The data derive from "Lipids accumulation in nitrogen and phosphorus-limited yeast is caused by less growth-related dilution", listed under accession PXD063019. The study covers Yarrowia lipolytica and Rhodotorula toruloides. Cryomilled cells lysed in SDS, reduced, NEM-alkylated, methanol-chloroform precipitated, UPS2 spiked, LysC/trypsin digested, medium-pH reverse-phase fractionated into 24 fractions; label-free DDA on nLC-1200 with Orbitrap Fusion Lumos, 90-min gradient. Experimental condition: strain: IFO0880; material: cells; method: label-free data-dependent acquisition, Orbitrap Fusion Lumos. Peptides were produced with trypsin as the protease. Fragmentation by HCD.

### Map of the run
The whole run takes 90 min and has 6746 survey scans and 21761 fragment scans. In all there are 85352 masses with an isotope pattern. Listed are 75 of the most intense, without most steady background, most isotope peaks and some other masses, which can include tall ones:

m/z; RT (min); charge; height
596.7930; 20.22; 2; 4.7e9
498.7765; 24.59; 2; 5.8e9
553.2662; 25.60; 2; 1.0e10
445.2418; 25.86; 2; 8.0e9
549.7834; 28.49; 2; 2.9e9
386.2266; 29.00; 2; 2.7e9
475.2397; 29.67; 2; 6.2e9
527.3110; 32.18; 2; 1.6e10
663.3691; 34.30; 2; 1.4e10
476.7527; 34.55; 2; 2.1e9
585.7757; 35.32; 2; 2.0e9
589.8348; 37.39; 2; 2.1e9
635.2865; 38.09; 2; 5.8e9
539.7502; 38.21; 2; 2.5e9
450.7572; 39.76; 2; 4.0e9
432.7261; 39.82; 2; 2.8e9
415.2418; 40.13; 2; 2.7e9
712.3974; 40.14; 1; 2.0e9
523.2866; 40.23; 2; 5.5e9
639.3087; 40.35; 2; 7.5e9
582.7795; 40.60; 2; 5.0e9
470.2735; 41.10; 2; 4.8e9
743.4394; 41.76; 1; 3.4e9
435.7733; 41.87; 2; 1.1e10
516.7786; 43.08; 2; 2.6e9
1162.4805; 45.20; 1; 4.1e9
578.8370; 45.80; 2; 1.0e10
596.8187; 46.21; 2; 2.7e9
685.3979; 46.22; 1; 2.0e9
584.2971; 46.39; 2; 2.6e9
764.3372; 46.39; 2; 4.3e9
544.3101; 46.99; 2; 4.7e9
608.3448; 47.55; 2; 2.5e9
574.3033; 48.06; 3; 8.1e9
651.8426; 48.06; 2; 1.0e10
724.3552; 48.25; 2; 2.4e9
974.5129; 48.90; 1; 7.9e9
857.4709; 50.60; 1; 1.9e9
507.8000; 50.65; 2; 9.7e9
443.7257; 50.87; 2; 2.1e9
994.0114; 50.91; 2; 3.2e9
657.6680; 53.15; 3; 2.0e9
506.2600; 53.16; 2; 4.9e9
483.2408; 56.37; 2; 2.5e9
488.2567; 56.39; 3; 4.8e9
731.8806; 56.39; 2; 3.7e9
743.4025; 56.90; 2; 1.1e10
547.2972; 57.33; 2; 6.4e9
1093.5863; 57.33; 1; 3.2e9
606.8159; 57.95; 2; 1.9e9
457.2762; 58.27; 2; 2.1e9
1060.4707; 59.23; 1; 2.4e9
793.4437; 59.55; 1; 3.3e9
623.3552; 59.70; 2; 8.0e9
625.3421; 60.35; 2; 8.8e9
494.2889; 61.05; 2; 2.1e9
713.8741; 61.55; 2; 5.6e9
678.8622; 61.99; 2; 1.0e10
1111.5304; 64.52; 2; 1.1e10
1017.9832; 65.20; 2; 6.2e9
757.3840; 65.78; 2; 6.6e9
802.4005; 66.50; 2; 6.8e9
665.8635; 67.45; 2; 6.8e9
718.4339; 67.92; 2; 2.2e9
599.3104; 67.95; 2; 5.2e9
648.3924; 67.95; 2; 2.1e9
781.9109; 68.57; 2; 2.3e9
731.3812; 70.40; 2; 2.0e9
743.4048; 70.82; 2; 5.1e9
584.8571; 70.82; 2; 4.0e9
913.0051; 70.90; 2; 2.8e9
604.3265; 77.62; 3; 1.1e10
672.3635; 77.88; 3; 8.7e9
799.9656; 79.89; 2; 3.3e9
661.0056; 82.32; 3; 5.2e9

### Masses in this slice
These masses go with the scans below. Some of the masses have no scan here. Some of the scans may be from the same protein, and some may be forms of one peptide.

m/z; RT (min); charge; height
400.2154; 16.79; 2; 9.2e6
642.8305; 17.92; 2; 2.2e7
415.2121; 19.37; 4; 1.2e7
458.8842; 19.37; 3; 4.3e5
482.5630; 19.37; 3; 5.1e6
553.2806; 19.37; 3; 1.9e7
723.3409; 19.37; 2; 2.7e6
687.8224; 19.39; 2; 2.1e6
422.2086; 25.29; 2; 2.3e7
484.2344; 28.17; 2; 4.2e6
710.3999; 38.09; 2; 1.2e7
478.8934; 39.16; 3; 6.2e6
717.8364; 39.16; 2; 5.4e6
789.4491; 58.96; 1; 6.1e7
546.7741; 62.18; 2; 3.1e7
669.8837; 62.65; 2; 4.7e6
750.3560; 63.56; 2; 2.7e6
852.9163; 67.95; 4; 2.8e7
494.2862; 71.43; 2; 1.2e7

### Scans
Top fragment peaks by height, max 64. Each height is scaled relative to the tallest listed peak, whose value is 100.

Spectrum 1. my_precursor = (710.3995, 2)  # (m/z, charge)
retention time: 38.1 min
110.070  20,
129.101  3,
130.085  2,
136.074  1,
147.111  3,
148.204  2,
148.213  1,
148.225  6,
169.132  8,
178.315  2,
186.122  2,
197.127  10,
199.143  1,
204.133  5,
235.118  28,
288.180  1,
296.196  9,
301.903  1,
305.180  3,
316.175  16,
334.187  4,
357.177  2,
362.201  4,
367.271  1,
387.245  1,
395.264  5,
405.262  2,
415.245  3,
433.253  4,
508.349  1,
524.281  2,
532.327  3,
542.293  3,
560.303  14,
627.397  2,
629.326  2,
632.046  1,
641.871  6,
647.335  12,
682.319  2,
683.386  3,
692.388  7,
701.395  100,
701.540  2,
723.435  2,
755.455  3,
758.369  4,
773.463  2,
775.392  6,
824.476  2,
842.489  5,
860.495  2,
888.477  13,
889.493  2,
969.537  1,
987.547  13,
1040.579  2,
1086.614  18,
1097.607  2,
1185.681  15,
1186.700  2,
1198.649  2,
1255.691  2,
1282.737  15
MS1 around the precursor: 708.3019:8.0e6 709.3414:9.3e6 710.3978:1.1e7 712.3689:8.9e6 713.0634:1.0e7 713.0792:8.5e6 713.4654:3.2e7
Match: HPVVVLQSPTGTGK
How sure: firm, 99%
From: RNA helicase (FGENESH: predicted gene_7.395, A0A0K3CEK2)
Labelled peaks:
mz,ion
110.070,imm(H)
129.101,y1-H2O
130.085,y1-NH3
147.111,y1
169.132,int(PV-CO)
186.122,y2-H2O
197.127,int(PV)
199.143,int(VV)
204.133,y2
235.118,b2
296.196,int(PVV)
305.180,y3
316.175,b3-H2O
334.187,b3
357.177,int(PTGT)
362.201,y4
395.264,int(PVVV)
405.262,a4
415.245,b4-H2O
433.253,b4
508.349,int(PVVVL)
532.327,b5
542.293,y6-H2O
560.303,y6
627.397,b6-H2O
629.326,y7-H2O
641.871,y13²⁺
647.335,y7
701.395,p-H2O²⁺
755.455,b7-H2O
758.369,y8-NH3
773.463,b7
775.392,y8
842.489,b8-H2O
860.495,b8
888.477,y9
969.537,y10-H2O
987.547,y10
1040.579,b10-H2O
1086.614,y11
1097.607,b11-H2O
1185.681,y12
1198.649,b12-H2O
1255.691,b13-H2O
1282.737,y13

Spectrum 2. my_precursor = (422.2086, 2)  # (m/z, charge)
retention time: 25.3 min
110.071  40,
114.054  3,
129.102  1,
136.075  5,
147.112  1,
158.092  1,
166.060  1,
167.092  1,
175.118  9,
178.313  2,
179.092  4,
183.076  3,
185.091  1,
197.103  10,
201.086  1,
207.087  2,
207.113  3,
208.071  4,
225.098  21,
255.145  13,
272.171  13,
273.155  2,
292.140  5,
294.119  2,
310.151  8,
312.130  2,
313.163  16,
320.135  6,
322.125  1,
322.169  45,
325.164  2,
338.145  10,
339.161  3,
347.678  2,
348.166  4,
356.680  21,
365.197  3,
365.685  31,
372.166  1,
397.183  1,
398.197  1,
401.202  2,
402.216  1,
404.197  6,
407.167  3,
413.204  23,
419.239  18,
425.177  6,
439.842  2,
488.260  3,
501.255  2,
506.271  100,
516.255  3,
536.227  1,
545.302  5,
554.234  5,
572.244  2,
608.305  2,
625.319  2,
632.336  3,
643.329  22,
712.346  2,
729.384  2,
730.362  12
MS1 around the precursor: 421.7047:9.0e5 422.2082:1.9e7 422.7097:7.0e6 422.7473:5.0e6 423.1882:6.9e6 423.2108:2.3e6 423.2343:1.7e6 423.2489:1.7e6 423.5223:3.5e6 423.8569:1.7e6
Match: (+42.01)-ASHSFPR
How sure: firm, 99%
From: BY PROTMAP: gi|472581809|gb|EMS19524.1| enoyl-CoA hydratase/isomerase family protein [Rhodosporidium toruloides NP11] gi|647402545|emb|CDR48778.1| RHTO0S20e01200g1_1 [Rhodosporidium toruloides] (FGENESH: predicted gene_15.48, A0A0K3CUH6)
Labelled peaks:
mz,ion
110.071,imm(H)
114.054,b1
158.092,y1-NH3
175.118,y1
183.076,b2-H2O
197.103,int(SH-CO)
201.086,b2
207.087,int(SH-H2O)
225.098,int(SH)
255.145,y2-NH3
272.171,y2
294.119,int(SHS-H2O)
310.151,a3
312.130,int(SHS)
313.163,y5-H2O²⁺
320.135,b3-H2O
322.169,y5²⁺
338.145,b3
356.680,y6-H2O²⁺
365.685,y6²⁺
372.166,int(HSF)
397.183,a4
402.216,y3-NH3
407.167,b4-H2O
413.204,p-H2O²⁺
419.239,y3
425.177,b4
488.260,y4-H2O
506.271,y4
554.234,b5-H2O
572.244,b5
625.319,y5-H2O
643.329,y5
712.346,y6-H2O
730.362,y6

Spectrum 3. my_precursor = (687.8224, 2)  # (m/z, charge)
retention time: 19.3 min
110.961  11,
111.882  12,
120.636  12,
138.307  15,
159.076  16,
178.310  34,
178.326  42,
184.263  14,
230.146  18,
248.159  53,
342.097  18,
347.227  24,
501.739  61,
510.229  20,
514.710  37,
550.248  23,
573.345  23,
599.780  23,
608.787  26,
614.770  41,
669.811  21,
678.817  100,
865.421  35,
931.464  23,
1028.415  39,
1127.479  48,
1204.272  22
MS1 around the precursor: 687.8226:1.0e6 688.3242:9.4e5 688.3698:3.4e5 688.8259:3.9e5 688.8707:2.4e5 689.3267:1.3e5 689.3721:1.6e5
Match: SAVDHHDEHVTK
How sure: firm, 99%
From: Uncharacterized protein (AAT19DRAFT_16250, A0A2T0A656)
Labelled peaks:
mz,ion
159.076,b2
230.146,a3
248.159,y2
347.227,y3
501.739,y8²⁺
510.229,b5
514.710,b9²⁺
550.248,y9-H2O²⁺
599.780,y10-H2O²⁺
608.787,y10²⁺
614.770,b11²⁺
678.817,p-H2O²⁺
865.421,y7
1028.415,b9
1127.479,b10

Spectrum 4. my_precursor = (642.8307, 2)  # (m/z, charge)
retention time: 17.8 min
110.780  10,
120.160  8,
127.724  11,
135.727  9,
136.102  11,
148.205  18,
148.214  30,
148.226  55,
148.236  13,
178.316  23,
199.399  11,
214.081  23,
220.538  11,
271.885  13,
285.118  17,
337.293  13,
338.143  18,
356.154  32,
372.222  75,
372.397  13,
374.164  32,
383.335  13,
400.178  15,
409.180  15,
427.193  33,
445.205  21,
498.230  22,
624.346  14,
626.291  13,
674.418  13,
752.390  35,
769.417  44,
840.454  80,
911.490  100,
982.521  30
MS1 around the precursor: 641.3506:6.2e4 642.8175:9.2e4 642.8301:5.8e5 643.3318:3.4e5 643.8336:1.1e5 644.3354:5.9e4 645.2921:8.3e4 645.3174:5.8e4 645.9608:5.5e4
Match: SGSAAAAQPATPGAK
How sure: good, 90%
From: BY PROTMAP: gi|472584451|gb|EMS22045.1| protein of UPF0121 family [Rhodosporidium toruloides NP11] gi|647395210|emb|CDR36458.1| RHTO0S02e02454g1_1 [Rhodosporidium toruloides] (FGENESH: predicted gene_17.156, A0A0K3CRU5)
Labelled peaks:
mz,ion
214.081,b3-H2O
285.118,b4-H2O
356.154,b5-H2O
372.222,y4
374.164,b5
427.193,b6-H2O
445.205,b6
498.230,b7-H2O
626.291,b8-H2O
752.390,y8-NH3
769.417,y8
840.454,y9
911.490,y10
982.521,y11

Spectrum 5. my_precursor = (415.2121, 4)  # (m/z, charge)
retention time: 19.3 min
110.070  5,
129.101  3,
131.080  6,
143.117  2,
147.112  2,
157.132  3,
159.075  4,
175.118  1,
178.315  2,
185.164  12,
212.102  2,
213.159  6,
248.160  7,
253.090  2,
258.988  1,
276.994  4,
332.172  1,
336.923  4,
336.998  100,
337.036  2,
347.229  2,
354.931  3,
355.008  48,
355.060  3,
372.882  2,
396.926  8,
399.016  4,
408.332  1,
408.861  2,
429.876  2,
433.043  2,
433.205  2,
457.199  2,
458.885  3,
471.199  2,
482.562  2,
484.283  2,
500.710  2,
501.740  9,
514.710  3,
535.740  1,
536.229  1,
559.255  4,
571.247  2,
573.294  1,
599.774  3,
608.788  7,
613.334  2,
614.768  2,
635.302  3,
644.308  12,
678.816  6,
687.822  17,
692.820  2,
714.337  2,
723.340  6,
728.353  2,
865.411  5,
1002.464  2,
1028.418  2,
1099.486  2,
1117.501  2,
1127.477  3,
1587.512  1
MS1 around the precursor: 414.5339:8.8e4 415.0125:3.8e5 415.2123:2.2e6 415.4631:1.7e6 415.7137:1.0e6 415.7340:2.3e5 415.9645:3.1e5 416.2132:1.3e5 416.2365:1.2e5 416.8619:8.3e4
Relative to scan 3, this peptide measures about 283.19 Da heavier. The two peak together, so the shorter may have broken off the longer in the ion source. Recurring here: scan 3's y2, y3, y7, y8²⁺ and y10²⁺.
Match: VLASAVDHHDEHVTK
How sure: firm, 99%
From: Uncharacterized protein (AAT19DRAFT_16250, A0A2T0A656)
Labelled peaks:
mz,ion
110.070,imm(H)
129.101,y1-H2O
147.112,y1
185.164,a2
213.159,b2
248.160,y2
347.229,y3
429.876,y11³⁺
433.205,y7²⁺
458.885,y12³⁺
482.562,y13³⁺
484.283,y4
501.740,y8²⁺
559.255,y9²⁺
599.774,y10-H2O²⁺
608.788,y10²⁺
613.334,y5
635.302,y11-H2O²⁺
644.308,y11²⁺
678.816,y12-H2O²⁺
687.822,y12²⁺
714.337,y13-H2O²⁺
723.340,y13²⁺
728.353,y6
865.411,y7
1002.464,y8
1099.486,y9-H2O
1117.501,y9

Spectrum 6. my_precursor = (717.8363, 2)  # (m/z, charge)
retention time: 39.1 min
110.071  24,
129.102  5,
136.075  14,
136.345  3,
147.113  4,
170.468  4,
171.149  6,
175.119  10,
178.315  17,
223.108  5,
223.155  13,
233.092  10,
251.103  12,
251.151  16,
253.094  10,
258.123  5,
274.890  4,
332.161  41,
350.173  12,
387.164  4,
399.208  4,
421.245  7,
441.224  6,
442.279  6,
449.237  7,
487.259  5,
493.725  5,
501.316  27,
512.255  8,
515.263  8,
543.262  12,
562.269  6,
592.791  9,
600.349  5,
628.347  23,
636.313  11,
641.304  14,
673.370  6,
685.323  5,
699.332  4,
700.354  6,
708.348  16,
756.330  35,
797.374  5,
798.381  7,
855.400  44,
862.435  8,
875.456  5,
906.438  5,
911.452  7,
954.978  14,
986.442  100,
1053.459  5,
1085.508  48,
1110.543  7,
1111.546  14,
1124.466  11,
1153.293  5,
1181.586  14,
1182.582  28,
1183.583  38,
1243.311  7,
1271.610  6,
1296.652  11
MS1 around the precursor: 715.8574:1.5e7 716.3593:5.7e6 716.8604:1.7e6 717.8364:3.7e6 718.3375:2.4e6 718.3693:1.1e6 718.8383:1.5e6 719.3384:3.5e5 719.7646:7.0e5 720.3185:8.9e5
Match: YSVVMVDEAHER
How sure: firm, 99%
From: RNA helicase (FGENESH: predicted gene_7.395, A0A0K3CEK2)
Labelled peaks:
mz,ion
110.071,imm(H)
136.075,imm(Y)
175.119,y1
223.108,a2
233.092,b2-H2O
251.103,b2
332.161,b3-H2O
350.173,b3
421.245,a4
441.224,y3
449.237,b4
493.725,y8²⁺
512.255,y4
543.262,y9²⁺
562.269,b5-H2O
592.791,y10²⁺
636.313,y11²⁺
641.304,y5
756.330,y6
855.400,y7
986.442,y8
1085.508,y9
1271.610,y11

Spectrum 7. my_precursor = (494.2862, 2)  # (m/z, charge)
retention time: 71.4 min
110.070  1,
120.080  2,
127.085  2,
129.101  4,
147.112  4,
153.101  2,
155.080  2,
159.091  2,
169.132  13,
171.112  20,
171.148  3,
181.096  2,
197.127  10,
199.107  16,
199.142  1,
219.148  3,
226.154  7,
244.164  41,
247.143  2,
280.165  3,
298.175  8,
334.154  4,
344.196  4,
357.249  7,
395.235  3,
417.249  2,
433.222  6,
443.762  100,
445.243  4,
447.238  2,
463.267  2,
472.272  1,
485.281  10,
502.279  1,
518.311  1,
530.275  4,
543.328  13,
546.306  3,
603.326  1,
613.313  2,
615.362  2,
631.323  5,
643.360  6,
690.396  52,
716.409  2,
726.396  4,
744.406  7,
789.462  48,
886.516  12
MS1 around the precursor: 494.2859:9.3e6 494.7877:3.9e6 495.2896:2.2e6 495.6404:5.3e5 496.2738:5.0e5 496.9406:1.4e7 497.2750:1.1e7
Match: TPVFWLPK
How sure: firm, 99%
From: RHTO0S11e06590g1_1 (GET1, A0A061BG49)
Labelled peaks:
mz,ion
120.080,imm(F)
129.101,y1-H2O
147.112,y1
159.091,imm(W)
169.132,int(PV-CO)
171.112,a2
181.096,b2-H2O
197.127,int(PV)
199.107,b2
219.148,int(VF-CO)
226.154,y2-H2O
244.164,y2
247.143,int(VF)
280.165,b3-H2O
298.175,b3
334.154,int(FW)
344.196,int(PVF)
357.249,y3
395.235,y6²⁺
417.249,a4
433.222,int(VFW)
443.762,y7²⁺
445.243,b4
447.238,int(FWL)
485.281,p-H2O²⁺
530.275,int(PVFW)
543.328,y4
546.306,int(VFWL)
603.326,a5
613.313,b5-H2O
631.323,b5
643.360,int(PVFWL)
690.396,y5
716.409,a6
726.396,b6-H2O
744.406,b6
789.462,y6
886.516,y7

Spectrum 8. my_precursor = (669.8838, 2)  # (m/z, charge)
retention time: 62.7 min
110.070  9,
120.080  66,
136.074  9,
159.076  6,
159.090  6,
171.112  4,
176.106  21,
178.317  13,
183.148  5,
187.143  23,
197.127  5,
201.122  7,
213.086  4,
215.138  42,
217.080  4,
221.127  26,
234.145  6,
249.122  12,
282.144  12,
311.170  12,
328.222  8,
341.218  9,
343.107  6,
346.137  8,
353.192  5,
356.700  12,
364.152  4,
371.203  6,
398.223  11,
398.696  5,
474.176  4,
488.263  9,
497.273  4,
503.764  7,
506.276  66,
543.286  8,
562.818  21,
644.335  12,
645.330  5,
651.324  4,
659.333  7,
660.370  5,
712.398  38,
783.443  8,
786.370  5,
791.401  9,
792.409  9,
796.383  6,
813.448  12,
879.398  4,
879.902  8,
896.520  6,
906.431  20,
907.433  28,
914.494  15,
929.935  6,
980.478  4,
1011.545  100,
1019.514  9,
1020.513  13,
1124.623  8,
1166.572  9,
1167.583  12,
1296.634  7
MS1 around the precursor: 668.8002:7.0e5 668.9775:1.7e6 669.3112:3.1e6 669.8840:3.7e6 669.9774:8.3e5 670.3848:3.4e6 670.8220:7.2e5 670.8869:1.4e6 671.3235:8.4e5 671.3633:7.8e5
Match: TLLPTTPPEITR
How sure: good, 90%
From: RNA helicase (FGENESH: predicted gene_7.395, A0A0K3CEK2)
Labelled peaks:
mz,ion
187.143,a2
197.127,b2-H2O
215.138,b2
328.222,b3
356.700,y6²⁺
398.223,y7-H2O²⁺
497.273,y9-H2O²⁺
506.276,y9²⁺
562.818,y10²⁺
712.398,y6
813.448,y7
914.494,y8
1011.545,y9
1124.623,y10
Another precursor seems to contribute: FTDASSTEFIDFTTAHSK, 3+, precursor 668.98. Ions: y2 234.145, b2 249.122, b3 364.152, y3 371.203, y5 543.286, y6 644.335, y7 791.401, y8 906.431, y9 1019.514

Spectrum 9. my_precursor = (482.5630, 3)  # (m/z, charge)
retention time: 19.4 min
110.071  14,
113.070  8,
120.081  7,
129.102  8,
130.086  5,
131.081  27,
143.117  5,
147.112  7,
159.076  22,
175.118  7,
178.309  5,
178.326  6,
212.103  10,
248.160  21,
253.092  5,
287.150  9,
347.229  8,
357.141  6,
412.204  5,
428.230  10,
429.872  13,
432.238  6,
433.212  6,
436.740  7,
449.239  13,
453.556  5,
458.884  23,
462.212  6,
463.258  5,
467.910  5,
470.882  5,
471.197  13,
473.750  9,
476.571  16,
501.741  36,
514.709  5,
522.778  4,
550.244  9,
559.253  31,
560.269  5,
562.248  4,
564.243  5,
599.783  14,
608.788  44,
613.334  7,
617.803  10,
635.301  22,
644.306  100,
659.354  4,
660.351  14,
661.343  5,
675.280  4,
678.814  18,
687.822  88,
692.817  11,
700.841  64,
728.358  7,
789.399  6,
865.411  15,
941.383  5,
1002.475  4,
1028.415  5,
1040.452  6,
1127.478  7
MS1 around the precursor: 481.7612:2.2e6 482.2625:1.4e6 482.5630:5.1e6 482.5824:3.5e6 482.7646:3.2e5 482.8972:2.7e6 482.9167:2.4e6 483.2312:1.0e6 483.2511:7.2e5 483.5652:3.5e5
Relative to scan 3, the neutral mass is about 71.04 Da heavier. The two peak together, so the shorter may have broken off the longer in the ion source. Recurring here: scan 3's y2, y3, y7, y8²⁺ and y10²⁺.
Match: ASAVDHHDEHVTK
How sure: firm, 99%
From: Uncharacterized protein (AAT19DRAFT_16250, A0A2T0A656)
Labelled peaks:
mz,ion
110.071,imm(H)
129.102,y1-H2O
130.086,y1-NH3
131.081,a2
147.112,y1
159.076,b2
212.103,b3-H2O
248.160,y2
253.092,int(DH)
347.229,y3
429.872,y11³⁺
433.212,y7²⁺
458.884,y12³⁺
501.741,y8²⁺
550.244,y9-H2O²⁺
559.253,y9²⁺
599.783,y10-H2O²⁺
608.788,y10²⁺
613.334,y5
635.301,y11-H2O²⁺
644.306,y11²⁺
678.814,y12-H2O²⁺
687.822,y12²⁺
728.358,y6
865.411,y7
1002.475,y8

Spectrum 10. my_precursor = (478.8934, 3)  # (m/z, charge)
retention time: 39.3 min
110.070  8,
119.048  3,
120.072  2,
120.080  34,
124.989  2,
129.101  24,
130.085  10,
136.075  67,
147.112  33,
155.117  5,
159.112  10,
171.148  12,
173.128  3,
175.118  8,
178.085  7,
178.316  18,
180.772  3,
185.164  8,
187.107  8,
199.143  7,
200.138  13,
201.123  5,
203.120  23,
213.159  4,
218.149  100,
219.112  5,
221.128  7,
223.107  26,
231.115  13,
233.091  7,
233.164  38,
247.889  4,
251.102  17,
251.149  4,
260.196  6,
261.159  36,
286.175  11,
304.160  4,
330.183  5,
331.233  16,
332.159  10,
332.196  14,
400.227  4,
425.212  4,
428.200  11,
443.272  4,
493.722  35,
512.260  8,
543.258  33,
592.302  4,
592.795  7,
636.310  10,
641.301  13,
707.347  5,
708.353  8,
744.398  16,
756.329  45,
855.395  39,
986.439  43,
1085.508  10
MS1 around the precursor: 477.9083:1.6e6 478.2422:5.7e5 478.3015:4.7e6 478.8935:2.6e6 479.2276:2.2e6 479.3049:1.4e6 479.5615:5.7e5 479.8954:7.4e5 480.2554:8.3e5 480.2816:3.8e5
The same neutral mass as scan 6, at another charge and at about the same time. Shared peaks include that scan's y6, y7, y8, y8²⁺, y9, y9²⁺, y10²⁺ and y11²⁺.
Match: YSVVMVDEAHER
How sure: firm, 99%
From: RNA helicase (FGENESH: predicted gene_7.395, A0A0K3CEK2)
Labelled peaks:
mz,ion
110.070,imm(H)
136.075,imm(Y)
159.112,int(SV-CO)
171.148,int(VV-CO)
175.118,y1
187.107,int(SV)
199.143,int(VV)
203.120,int(VM-CO)
223.107,a2
231.115,int(VM)
233.091,b2-H2O
251.102,b2
286.175,int(SVV)
304.160,y2
330.183,int(VVM)
332.159,b3-H2O
428.200,y7²⁺
493.722,y8²⁺
512.260,y4
543.258,y9²⁺
592.795,y10²⁺
636.310,y11²⁺
641.301,y5
756.329,y6
855.395,y7
986.439,y8
1085.508,y9

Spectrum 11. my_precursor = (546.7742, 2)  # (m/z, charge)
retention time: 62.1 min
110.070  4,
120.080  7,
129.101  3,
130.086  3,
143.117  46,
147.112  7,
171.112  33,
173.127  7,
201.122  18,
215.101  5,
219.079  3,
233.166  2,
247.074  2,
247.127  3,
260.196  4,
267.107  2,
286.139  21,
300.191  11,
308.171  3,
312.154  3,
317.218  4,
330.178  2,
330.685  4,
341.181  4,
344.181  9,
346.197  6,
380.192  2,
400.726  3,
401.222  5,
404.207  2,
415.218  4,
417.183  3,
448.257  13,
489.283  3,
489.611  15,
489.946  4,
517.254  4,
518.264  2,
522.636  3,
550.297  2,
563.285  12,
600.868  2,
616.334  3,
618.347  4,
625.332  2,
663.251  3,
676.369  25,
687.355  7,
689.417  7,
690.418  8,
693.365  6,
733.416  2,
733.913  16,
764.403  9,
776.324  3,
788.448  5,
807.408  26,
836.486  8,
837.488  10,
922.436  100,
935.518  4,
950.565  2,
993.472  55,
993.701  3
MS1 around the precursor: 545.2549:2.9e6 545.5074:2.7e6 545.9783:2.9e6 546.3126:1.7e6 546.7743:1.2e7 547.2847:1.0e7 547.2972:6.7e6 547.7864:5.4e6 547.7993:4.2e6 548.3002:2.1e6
Match: VADMLDMGIK
How sure: firm, 99%
From: BY PROTMAP: gi|472588412|gb|EMS25884.1| guanine deaminase [Rhodosporidium toruloides NP11] gi|647396203|emb|CDR38227.1| RHTO0S03e06282g1_1 [Rhodosporidium toruloides] (FGENESH: predicted gene_1.609, A0A0K3C7E3)
Labelled peaks:
mz,ion
129.101,y1-H2O
130.086,y1-NH3
143.117,a2
147.112,y1
171.112,b2
219.079,int(DM-CO)
247.074,int(DM)
260.196,y2
286.139,b3
300.191,y3-NH3
317.218,y3
330.178,y6-NH3²⁺
404.207,y7²⁺
417.183,b4
448.257,y4
563.285,y5
676.369,y6
776.324,b7
807.408,y7
922.436,y8
993.472,y9
Another precursor seems to contribute: AVHEIHIFSLTQIK, 3+, precursor 545.98. Ions: b3 308.171, b5 550.297, b6 687.355, y6 689.417, y7 836.486

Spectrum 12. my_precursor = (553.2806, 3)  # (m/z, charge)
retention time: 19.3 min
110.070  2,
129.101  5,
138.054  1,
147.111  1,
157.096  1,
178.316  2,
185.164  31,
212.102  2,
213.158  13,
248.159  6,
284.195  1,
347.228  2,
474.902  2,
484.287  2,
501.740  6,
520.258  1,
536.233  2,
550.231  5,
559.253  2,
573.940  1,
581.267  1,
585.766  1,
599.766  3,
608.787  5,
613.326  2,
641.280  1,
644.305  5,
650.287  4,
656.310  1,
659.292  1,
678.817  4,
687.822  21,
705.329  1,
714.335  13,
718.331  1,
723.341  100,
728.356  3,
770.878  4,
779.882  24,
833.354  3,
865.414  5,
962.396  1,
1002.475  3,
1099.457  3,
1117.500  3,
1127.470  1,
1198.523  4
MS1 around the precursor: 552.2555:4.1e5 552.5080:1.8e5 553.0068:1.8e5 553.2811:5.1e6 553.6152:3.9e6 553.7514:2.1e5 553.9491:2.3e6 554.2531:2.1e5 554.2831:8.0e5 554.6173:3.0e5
Same neutral mass as scan 5, at another charge and at about the same time. The peaks in common include scan 5's y8, y8²⁺, y9, y9²⁺, y10²⁺, y11²⁺, y12²⁺ and y13²⁺.
Match: VLASAVDHHDEHVTK
How sure: firm, 99%
From: Uncharacterized protein (AAT19DRAFT_16250, A0A2T0A656)
Labelled peaks:
mz,ion
110.070,imm(H)
129.101,y1-H2O
147.111,y1
185.164,a2
213.158,b2
248.159,y2
284.195,b3
347.228,y3
484.287,y4
501.740,y8²⁺
520.258,y14³⁺
559.253,y9²⁺
608.787,y10²⁺
613.326,y5
644.305,y11²⁺
656.310,b12²⁺
678.817,y12-H2O²⁺
687.822,y12²⁺
714.335,y13-H2O²⁺
723.341,y13²⁺
728.356,y6
770.878,y14-H2O²⁺
779.882,y14²⁺
865.414,y7
1002.475,y8
1117.500,y9

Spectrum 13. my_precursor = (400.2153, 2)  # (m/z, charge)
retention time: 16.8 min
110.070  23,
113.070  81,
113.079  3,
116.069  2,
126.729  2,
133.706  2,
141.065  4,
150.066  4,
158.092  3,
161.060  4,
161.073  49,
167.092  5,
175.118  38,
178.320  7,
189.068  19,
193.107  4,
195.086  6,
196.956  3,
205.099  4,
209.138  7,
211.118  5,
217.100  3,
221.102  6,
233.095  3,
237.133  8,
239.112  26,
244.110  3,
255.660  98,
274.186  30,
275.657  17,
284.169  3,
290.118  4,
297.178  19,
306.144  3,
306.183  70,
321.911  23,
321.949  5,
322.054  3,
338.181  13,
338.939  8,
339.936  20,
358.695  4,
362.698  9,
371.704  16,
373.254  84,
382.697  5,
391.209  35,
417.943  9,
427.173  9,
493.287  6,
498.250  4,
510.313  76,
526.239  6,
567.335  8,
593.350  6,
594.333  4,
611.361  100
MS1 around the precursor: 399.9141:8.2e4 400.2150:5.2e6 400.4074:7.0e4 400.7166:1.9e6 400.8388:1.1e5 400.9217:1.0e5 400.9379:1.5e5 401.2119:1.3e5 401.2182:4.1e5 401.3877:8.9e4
Match: TMGVHVR
How sure: tentative, 40%
Next best: TMGHVVR (speculative, 15%); other (tentative, 45%)
Two adjacent residues could be the other way round.
From: Globin domain-containing protein (YALI1_A07937g, A0A1D8N423, Yarrowia lipolytica), if the peptide is right
Labelled peaks, taking the likeliest candidate:
mz,ion
110.070,imm(H)
158.092,y1-NH3
175.118,y1
205.099,a2
233.095,b2
255.660,y4²⁺
274.186,y2
275.657,y5-NH3²⁺
284.169,y5²⁺
290.118,b3
391.209,p-H2O²⁺
493.287,y4-NH3
498.250,a5
510.313,y4
526.239,b5
567.335,y5

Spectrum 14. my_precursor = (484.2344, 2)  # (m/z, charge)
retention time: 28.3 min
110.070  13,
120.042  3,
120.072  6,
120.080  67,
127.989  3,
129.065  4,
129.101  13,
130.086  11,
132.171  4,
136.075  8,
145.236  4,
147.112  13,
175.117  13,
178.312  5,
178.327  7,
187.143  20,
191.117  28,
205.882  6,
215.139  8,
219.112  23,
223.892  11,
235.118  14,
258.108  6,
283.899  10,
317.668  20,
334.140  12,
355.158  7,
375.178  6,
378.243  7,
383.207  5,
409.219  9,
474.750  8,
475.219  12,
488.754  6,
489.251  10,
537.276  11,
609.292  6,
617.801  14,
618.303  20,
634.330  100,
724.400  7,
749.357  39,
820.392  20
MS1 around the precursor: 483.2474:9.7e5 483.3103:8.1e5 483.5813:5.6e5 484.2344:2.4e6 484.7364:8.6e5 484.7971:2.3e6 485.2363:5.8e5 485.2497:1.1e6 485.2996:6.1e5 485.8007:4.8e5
Match: FADPQYAR
How sure: firm, 99%
From: BY PROTMAP: gi|472588412|gb|EMS25884.1| guanine deaminase [Rhodosporidium toruloides NP11] gi|647396203|emb|CDR38227.1| RHTO0S03e06282g1_1 [Rhodosporidium toruloides] (FGENESH: predicted gene_1.609, A0A0K3C7E3)
Labelled peaks:
mz,ion
120.080,imm(F)
136.075,imm(Y)
175.117,y1
191.117,a2
219.112,b2
317.668,y5²⁺
334.140,b3
375.178,y6²⁺
409.219,y3
537.276,y4
634.330,y5
749.357,y6
820.392,y7

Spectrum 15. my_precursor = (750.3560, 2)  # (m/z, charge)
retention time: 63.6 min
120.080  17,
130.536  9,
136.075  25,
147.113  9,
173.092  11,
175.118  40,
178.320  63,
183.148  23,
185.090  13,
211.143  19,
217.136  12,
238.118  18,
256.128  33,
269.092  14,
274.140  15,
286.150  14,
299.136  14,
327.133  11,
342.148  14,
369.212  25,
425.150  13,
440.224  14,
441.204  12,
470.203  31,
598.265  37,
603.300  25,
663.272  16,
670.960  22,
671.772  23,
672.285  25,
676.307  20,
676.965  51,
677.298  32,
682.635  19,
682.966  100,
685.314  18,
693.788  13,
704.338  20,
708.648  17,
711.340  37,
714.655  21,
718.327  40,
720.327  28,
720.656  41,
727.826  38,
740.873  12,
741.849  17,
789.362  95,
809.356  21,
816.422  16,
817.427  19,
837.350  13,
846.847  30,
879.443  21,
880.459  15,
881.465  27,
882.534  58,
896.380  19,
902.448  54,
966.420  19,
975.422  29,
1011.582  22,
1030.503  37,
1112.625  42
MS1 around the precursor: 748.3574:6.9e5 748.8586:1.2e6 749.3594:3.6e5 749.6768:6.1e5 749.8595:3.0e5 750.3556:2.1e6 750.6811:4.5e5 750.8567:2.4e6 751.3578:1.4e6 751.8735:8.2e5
Match: C(+125.05)LQQIADYQHR
How sure: firm, 99%
From: RNA helicase (FGENESH: predicted gene_7.395, A0A0K3CEK2)
Labelled peaks:
mz,ion
136.075,imm(Y)
175.118,y1
342.148,b2
470.203,b3
598.265,b4
603.300,y4
711.340,b5
718.327,y5
741.849,p-NH3²⁺
789.362,y6
902.448,y7
1030.503,y8

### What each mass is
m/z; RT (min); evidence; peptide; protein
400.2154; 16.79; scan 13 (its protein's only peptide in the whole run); TMGVHVR (only a guess); Globin domain-containing protein (A0A1D8N423), if the peptide is right (rests on one peptide)
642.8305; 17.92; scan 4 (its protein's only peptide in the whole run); SGSAAAAQPATPGAK; BY PROTMAP: gi|472584451|gb|EMS22045.1| protein of UPF0121 family [Rhodosporidium toruloides NP11] gi|647395210|emb|CDR36458.1| RHTO0S02e02454g1_1 [Rhodosporidium toruloides] (A0A0K3CRU5) (rests on one peptide)
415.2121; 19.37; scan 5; VLASAVDHHDEHVTK; Uncharacterized protein (A0A2T0A656)
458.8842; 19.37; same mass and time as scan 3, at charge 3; SAVDHHDEHVTK; Uncharacterized protein (A0A2T0A656)
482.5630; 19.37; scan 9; ASAVDHHDEHVTK; Uncharacterized protein (A0A2T0A656)
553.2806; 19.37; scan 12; VLASAVDHHDEHVTK; Uncharacterized protein (A0A2T0A656)
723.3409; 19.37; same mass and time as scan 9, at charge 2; ASAVDHHDEHVTK; Uncharacterized protein (A0A2T0A656)
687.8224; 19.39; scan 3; SAVDHHDEHVTK; Uncharacterized protein (A0A2T0A656)
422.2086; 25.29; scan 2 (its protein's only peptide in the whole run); (+42.01)-ASHSFPR; BY PROTMAP: gi|472581809|gb|EMS19524.1| enoyl-CoA hydratase/isomerase family protein [Rhodosporidium toruloides NP11] gi|647402545|emb|CDR48778.1| RHTO0S20e01200g1_1 [Rhodosporidium toruloides] (A0A0K3CUH6) (rests on one peptide)
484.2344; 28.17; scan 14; FADPQYAR; BY PROTMAP: gi|472588412|gb|EMS25884.1| guanine deaminase [Rhodosporidium toruloides NP11] gi|647396203|emb|CDR38227.1| RHTO0S03e06282g1_1 [Rhodosporidium toruloides] (A0A0K3C7E3)
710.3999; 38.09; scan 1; HPVVVLQSPTGTGK; RNA helicase (A0A0K3CEK2)
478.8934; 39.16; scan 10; YSVVMVDEAHER; RNA helicase (A0A0K3CEK2)
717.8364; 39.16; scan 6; YSVVMVDEAHER; RNA helicase (A0A0K3CEK2)
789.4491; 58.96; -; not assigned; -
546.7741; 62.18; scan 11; VADMLDMGIK; BY PROTMAP: gi|472588412|gb|EMS25884.1| guanine deaminase [Rhodosporidium toruloides NP11] gi|647396203|emb|CDR38227.1| RHTO0S03e06282g1_1 [Rhodosporidium toruloides] (A0A0K3C7E3)
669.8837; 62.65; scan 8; TLLPTTPPEITR; RNA helicase (A0A0K3CEK2)
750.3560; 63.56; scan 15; C(+125.05)LQQIADYQHR; RNA helicase (A0A0K3CEK2)
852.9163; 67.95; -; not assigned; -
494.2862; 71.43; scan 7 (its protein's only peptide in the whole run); TPVFWLPK; GET1 (rests on one peptide)

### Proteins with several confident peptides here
- Scans 1, 6, 8, 10 and 15: 4 peptides of RNA helicase (FGENESH: predicted gene_7.395, A0A0K3CEK2). These scans cover residues 64-77, 163-174, 314-324 and 435-446 of its 716 residues.
- Scans 3, 5, 9 and 12: 3 peptides of Uncharacterized protein (AAT19DRAFT_16250, A0A2T0A656). These scans cover residues 626-640 of its 851 residues.
- Scans 11 and 14: 2 peptides of BY PROTMAP: gi|472588412|gb|EMS25884.1| guanine deaminase [Rhodosporidium toruloides NP11] gi|647396203|emb|CDR38227.1| RHTO0S03e06282g1_1 [Rhodosporidium toruloides] (FGENESH: predicted gene_1.609, A0A0K3C7E3). These scans cover residues 119-126 and 338-347 of its 547 residues.